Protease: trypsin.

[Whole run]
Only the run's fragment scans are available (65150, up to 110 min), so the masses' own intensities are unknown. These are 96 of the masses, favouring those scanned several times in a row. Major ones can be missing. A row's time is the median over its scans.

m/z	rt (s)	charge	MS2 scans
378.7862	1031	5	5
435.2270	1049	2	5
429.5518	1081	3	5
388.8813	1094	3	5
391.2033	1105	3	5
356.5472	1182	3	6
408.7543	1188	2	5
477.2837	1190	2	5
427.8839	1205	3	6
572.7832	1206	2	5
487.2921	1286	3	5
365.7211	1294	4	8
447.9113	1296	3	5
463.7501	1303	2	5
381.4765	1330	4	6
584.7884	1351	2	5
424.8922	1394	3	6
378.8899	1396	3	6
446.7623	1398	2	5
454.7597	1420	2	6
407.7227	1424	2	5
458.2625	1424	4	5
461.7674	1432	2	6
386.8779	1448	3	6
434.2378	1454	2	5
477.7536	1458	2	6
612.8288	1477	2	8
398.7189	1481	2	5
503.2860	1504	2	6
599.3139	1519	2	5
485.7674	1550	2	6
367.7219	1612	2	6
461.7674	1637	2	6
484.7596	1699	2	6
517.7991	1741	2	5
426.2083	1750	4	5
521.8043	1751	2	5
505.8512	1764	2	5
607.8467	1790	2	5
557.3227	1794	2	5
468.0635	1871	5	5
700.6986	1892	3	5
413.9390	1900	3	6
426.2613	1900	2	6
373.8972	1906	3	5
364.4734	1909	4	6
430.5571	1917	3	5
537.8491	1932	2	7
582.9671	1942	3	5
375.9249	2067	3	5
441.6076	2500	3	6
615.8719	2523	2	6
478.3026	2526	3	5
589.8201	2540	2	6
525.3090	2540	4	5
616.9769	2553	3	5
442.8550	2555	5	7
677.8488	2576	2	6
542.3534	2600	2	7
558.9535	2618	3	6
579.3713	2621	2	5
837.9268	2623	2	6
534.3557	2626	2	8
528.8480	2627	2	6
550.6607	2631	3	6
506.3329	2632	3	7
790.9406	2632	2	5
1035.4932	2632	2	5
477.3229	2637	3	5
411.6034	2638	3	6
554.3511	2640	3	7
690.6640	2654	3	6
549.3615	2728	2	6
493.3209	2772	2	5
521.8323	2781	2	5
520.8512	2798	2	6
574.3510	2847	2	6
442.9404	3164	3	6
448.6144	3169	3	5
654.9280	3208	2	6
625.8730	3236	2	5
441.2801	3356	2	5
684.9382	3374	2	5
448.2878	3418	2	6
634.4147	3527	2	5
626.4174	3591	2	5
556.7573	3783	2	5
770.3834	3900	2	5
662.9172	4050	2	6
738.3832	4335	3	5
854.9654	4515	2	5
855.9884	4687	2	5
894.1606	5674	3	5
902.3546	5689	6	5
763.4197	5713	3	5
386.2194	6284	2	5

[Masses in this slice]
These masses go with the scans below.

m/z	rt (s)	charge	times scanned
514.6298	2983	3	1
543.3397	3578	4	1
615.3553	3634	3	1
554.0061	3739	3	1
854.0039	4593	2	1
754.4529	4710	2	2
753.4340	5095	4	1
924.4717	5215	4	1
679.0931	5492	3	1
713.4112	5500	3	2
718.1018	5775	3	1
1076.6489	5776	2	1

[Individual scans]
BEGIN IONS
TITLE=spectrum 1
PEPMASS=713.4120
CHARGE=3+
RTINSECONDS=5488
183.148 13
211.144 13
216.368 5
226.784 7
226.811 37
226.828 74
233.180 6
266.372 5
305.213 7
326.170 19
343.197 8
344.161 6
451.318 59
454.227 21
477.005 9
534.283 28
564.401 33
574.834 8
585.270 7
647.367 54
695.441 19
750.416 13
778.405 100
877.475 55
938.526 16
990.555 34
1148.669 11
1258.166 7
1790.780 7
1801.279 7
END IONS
Peak labels: b5 at 778.41; y1 at 451.32; b6 at 877.48; b4 at 647.37; b7 at 990.56; y2 at 564.40; b3 at 534.28; int. PLDQ at 454.23; int. PLD at 326.17; y3 at 695.44; y5 at 938.53; int. LP at 211.14; int. LP-CO at 183.15; a5 at 750.42; y7 at 1148.67; y7(2+) at 574.83; int. PLDQM at 585.27; whole tag at 305.21
Call: [TMTpro]-GGN[Deamidated]LMVLPLDQMLK[TMTpro], high

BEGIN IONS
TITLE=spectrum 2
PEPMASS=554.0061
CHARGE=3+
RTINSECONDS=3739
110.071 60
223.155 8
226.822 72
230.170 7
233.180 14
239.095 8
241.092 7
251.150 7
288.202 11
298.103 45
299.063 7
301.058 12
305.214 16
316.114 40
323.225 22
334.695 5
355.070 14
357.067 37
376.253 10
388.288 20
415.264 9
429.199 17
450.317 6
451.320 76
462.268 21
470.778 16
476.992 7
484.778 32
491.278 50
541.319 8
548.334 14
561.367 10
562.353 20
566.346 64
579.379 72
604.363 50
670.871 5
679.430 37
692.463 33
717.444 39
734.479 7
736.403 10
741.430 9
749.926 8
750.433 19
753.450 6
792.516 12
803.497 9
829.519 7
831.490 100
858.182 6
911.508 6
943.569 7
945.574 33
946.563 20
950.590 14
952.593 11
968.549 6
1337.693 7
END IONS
Peak labels: b5 at 831.49; y1 at 451.32; y2 at 579.38; imm. H at 110.07; b3 at 604.36; b2 at 491.28; b4 at 717.44; y3 at 692.46; b6(2+) at 484.78; y2-NH3 at 562.35; whole tag at 305.21; parent-NH3(3+) at 548.33; b1 at 376.25; y2-H2O at 561.37; a5 at 803.50; y4(2+) at 415.26; int. HI-CO at 223.16; b7(2+) at 541.32; y4 at 829.52; y5 at 943.57; int. HI at 251.15; b6 at 968.55
Call: [TMTpro]-ADLLNHIQK[TMTpro], very high

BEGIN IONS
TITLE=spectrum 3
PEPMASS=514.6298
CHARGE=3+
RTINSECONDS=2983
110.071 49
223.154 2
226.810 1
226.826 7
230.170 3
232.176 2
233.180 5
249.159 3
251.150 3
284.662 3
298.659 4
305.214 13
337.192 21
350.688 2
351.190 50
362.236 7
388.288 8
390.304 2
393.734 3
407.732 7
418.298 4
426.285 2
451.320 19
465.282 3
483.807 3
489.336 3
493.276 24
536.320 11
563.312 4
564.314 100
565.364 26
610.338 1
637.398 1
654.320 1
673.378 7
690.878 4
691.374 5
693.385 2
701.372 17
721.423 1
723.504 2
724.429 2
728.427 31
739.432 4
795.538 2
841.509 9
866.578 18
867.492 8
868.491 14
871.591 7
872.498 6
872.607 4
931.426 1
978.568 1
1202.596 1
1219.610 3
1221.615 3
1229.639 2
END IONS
Peak labels: b3 at 564.31; b4(2+) at 351.19; imm. H at 110.07; y3 at 728.43; y2 at 565.36; b2 at 493.28; y1 at 451.32; b4 at 701.37; whole tag at 305.21; a3 at 536.32; y4 at 841.51; b5(2+) at 407.73; b1 at 362.24; a4 at 673.38; int. HL at 251.15; a2 at 465.28; int. HL-CO at 223.15; y5 at 978.57
Call: [TMTpro]-GMAHLYNK[TMTpro], very high

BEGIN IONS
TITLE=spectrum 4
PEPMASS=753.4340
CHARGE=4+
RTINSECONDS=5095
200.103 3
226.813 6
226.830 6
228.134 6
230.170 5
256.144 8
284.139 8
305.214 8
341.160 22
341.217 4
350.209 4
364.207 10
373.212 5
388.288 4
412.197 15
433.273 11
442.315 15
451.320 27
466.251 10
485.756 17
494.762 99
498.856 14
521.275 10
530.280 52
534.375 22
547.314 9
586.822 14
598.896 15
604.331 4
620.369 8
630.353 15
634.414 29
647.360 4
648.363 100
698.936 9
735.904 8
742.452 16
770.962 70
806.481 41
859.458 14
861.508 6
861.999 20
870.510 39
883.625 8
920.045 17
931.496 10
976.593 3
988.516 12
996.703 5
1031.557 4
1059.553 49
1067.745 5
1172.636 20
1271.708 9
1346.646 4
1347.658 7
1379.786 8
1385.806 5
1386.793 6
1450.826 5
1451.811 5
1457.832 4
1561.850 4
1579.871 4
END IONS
Peak labels: b4 at 648.36; y9(2+) at 770.96; b8 at 1059.55; y10(2+) at 806.48; y11(2+) at 870.51; y6(2+) at 634.41; y1 at 451.32; int. PWG at 341.16; y4(2+) at 534.38; y11-NH3(2+) at 862.00; b9 at 1172.64; y12(2+) at 920.05; y8(2+) at 742.45; y5(2+) at 598.90; b4-H2O at 630.35; int. PWGA at 412.20; y2(2+) at 442.32; y3(2+) at 498.86; b7 at 988.52; b1 at 433.27; b6 at 931.50; b10 at 1271.71; b3 at 547.31; y7(2+) at 698.94; int. PW at 284.14; y2 at 883.63; a4 at 620.37; whole tag at 305.21; int. PW-CO at 256.14; int. VQ at 228.13; y11-H2O(2+) at 861.51; y4 at 1067.75; y3 at 996.70; int. LVQ at 341.22; a8 at 1031.56; int. QA at 200.10; y13(2+) at 976.59
Call: [TMTpro]-QGGTPWGALVQAGSEAEALK[TMTpro]K[TMTpro], very high

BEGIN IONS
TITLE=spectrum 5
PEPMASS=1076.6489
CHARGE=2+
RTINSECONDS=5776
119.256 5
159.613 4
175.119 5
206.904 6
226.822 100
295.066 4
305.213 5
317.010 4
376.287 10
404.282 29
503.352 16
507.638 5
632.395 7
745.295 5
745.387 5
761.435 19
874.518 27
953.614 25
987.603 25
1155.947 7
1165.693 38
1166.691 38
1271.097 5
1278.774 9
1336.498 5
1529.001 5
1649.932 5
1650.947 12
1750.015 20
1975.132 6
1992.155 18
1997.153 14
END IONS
Peak labels: y11+i at 1166.69; y11 at 1165.69; b1 at 404.28; b5 at 874.52; b6 at 987.60; y9 at 953.61; b4 at 761.44; b2 at 503.35; a1 at 376.29; y12 at 1278.77; b3 at 632.40; y1 at 175.12; whole tag at 305.21; y15 at 1649.93
Call: [TMTpro]-VVEELIPDLLPLGSVVR, very high

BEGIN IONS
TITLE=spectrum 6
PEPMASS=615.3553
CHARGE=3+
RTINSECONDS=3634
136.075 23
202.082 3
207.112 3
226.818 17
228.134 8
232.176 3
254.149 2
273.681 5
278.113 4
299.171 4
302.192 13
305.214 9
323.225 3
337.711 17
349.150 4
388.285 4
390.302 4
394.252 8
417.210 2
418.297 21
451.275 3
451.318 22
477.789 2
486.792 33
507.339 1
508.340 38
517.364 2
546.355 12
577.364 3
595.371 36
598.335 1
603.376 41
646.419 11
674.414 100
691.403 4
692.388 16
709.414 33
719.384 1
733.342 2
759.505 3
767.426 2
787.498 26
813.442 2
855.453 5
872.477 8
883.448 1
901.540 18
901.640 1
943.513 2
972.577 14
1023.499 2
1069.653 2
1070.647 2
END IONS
Peak labels: b4 at 674.41; b3 at 603.38; y2 at 508.34; y3 at 595.37; y4 at 709.41; b5 at 787.50; imm. Y at 136.08; y1 at 451.32; b1 at 418.30; b6 at 901.54; y4-NH3 at 692.39; b7 at 972.58; b2 at 546.36; a4 at 646.42; whole tag at 305.21; int. IN at 228.13; y5 at 872.48; y5-NH3 at 855.45; a1 at 390.30; int. YN at 278.11; int. NAY at 349.15; int. AIN at 299.17; y4-H2O at 691.40; a5 at 759.51; y3-H2O at 577.36; int. NS at 202.08; y6 at 943.51
Call: [TMTpro]-IQGAINAYNSGK[TMTpro], low or [TMTpro]-IQGALNAYNSGK[TMTpro], low

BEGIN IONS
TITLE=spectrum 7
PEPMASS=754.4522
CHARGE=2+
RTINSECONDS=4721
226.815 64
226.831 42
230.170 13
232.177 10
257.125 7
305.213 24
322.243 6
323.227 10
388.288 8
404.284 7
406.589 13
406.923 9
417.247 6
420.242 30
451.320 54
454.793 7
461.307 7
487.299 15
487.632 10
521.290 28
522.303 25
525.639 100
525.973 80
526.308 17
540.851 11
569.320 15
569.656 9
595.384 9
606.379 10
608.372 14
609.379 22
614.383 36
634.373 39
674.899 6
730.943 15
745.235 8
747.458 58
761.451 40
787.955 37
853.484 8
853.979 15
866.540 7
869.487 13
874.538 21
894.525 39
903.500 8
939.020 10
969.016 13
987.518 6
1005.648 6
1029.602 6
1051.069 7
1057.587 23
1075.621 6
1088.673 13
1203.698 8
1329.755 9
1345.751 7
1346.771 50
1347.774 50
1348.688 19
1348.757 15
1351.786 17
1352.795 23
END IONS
Peak labels: b4 at 747.46; y1 at 451.32; y3 at 761.45; b5 at 894.53; b3 at 634.37; y2 at 614.38; b1 at 420.24; b2 at 521.29; whole tag at 305.21; b6 at 1057.59; y4 at 874.54; y6 at 1088.67; a3 at 606.38
Call: [TMTpro]-DTLLFYK[TMTpro], very high

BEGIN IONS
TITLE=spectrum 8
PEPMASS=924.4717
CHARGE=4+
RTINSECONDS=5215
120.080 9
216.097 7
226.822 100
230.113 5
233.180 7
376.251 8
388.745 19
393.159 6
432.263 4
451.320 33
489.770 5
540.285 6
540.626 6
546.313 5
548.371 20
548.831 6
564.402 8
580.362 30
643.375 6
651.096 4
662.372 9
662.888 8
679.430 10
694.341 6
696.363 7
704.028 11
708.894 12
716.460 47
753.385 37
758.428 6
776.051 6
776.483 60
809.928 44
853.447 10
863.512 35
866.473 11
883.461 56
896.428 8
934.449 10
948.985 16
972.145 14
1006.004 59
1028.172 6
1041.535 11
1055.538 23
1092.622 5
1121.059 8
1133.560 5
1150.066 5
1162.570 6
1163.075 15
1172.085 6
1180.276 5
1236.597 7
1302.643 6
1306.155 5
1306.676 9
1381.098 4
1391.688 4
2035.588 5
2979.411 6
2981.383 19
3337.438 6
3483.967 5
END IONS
Peak labels: y4 at 776.48; b15(2+) at 1006.00; b13(2+) at 883.46; b12(2+) at 809.93; b11(2+) at 753.39; y5 at 863.51; y1 at 451.32; y2 at 580.36; b16(2+) at 1055.54; y4(2+) at 388.75; b14(2+) at 948.99; b18-NH3(2+) at 1163.08; y3 at 679.43; imm. F at 120.08; b1 at 376.25; b17(2+) at 1121.06; b10(2+) at 696.36; int. NT at 216.10; b19-NH3(2+) at 1236.60; y20(2+) at 1302.64; b18-H2O(2+) at 1162.57; int. FMN at 393.16; int. TQ at 230.11; y7 at 1092.62; b7(2+) at 546.31; b6(2+) at 489.77; y5(2+) at 432.26
Call: [TMTpro]-APGRYELQGDNIFMNVMTFNTQSPVEK[TMTpro], very high

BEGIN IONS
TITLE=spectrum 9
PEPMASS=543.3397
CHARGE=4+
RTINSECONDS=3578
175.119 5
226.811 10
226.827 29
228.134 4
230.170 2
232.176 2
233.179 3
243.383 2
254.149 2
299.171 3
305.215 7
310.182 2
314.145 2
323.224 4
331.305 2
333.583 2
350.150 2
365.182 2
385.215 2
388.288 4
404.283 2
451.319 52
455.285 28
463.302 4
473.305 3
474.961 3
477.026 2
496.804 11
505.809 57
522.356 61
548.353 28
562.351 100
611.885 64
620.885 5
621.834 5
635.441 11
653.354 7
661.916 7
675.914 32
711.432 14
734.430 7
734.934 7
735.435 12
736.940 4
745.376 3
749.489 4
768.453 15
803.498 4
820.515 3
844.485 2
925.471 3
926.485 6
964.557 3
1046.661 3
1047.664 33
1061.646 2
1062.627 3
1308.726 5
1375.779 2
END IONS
Peak labels: b5(2+) at 562.35; b6(2+) at 611.89; y2 at 522.36; b4(2+) at 505.81; y1 at 451.32; b7(2+) at 675.91; b3(2+) at 455.29; b9(2+) at 768.45; b8(2+) at 711.43; y3 at 635.44; b4-H2O(2+) at 496.80; whole tag at 305.22; int. VQ at 228.13; y4 at 749.49; y5-NH3 at 803.50; int. VQA at 299.17; y5 at 820.52; int. QAN at 314.15
Call: [TMTpro]-K[TMTpro]GDTLVQANLAK[TMTpro], very high

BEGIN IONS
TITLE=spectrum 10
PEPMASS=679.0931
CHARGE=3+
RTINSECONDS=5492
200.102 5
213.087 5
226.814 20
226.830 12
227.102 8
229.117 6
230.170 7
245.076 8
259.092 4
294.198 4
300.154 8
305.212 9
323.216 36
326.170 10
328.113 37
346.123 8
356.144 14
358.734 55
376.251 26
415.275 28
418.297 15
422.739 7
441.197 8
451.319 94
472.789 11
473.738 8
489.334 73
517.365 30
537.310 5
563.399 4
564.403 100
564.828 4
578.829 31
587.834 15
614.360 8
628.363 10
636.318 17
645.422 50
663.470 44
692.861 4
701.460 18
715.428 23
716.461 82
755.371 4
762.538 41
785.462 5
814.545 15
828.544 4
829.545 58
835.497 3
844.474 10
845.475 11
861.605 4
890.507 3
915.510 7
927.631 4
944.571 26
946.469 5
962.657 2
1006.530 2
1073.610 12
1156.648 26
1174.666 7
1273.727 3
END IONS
Peak labels: y2 at 564.40; y1 at 451.32; b4 at 716.46; b5 at 829.55; b3 at 645.42; y3 at 663.47; y4 at 762.54; int. DET-H2O at 328.11; b2 at 517.37; b8-H2O at 1156.65; b6 at 944.57; b1 at 418.30; b7 at 1073.61; whole tag at 305.21; int. DE at 245.08; int. DET at 346.12; int. ALD at 300.15; b8 at 1174.67; int. LD at 229.12; int. QA at 200.10; y5 at 861.61; b9 at 1273.73; y6 at 962.66
Call: [TMTpro]-LVQALDETVVVLK[TMTpro], very high
Looks chimeric with: [TMTpro]-ALPEEAQVEEVFHILHLK[TMTpro]/4 at m/z 678.39, with b2 at 489.33; y3 at 701.46; b4 at 715.43; y4 at 814.55; b5 at 844.47; b6 at 915.51; y5 at 927.63

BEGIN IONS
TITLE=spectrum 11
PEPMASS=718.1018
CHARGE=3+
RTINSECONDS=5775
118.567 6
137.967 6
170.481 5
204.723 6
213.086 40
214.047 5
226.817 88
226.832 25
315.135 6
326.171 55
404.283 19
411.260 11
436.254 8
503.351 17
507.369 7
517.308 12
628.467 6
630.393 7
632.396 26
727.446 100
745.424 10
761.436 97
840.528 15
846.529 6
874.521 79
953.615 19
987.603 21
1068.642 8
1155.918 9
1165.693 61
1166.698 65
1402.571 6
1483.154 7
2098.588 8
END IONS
The same neutral mass as scan 5, at another charge and at about the same time. Recurring here: that scan's b1, b2, b3, b4, b5, b6, y9 and y11.
Peak labels: y7 at 727.45; b4 at 761.44; b5 at 874.52; y11+i at 1166.70; y11 at 1165.69; int. IPD at 326.17; int. PD at 213.09; b3 at 632.40; b6 at 987.60; b1 at 404.28; y9 at 953.62; b2 at 503.35; y8 at 840.53; y5 at 517.31; y10 at 1068.64; y6 at 630.39; a5 at 846.53
Call: [TMTpro]-VVEELIPDLLPLGSVVR, very high

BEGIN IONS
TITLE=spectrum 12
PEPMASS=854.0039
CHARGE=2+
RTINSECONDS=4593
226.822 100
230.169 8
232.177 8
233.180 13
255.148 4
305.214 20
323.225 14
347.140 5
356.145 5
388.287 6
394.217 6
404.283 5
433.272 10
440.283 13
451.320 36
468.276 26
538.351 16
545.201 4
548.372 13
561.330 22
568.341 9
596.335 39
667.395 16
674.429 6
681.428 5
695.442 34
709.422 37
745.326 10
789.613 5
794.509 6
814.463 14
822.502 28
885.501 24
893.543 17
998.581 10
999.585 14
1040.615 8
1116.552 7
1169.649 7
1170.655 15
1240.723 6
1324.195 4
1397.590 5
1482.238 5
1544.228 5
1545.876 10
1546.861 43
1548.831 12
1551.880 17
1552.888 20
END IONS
Peak labels: b2 at 596.34; b3 at 709.42; y1 at 451.32; b4 at 822.50; b1 at 468.28; y5 at 885.50; whole tag at 305.21; b5 at 893.54; y2 at 538.35; y3 at 667.40; y4 at 814.46; a1 at 440.28; y6 at 998.58; a2 at 568.34; b6 at 1040.62; b7 at 1169.65; a4 at 794.51; a3 at 681.43
Call: [TMTpro]-YQIIAFESK[TMTpro], very high

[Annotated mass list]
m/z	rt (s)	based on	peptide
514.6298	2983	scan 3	[TMTpro]-GMAHLYNK[TMTpro]
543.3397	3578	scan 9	[TMTpro]-K[TMTpro]GDTLVQANLAK[TMTpro]
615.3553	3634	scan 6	[TMTpro]-IQGAINAYNSGK[TMTpro] (I or L uncertain)
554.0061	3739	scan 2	[TMTpro]-ADLLNHIQK[TMTpro]
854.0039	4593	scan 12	[TMTpro]-YQIIAFESK[TMTpro]
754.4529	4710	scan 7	[TMTpro]-DTLLFYK[TMTpro]
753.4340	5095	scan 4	[TMTpro]-QGGTPWGALVQAGSEAEALK[TMTpro]K[TMTpro]
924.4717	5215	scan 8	[TMTpro]-APGRYELQGDNIFMNVMTFNTQSPVEK[TMTpro]
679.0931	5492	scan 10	[TMTpro]-LVQALDETVVVLK[TMTpro]
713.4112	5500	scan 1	[TMTpro]-GGN[Deamidated]LMVLPLDQMLK[TMTpro]
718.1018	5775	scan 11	[TMTpro]-VVEELIPDLLPLGSVVR
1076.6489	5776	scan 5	[TMTpro]-VVEELIPDLLPLGSVVR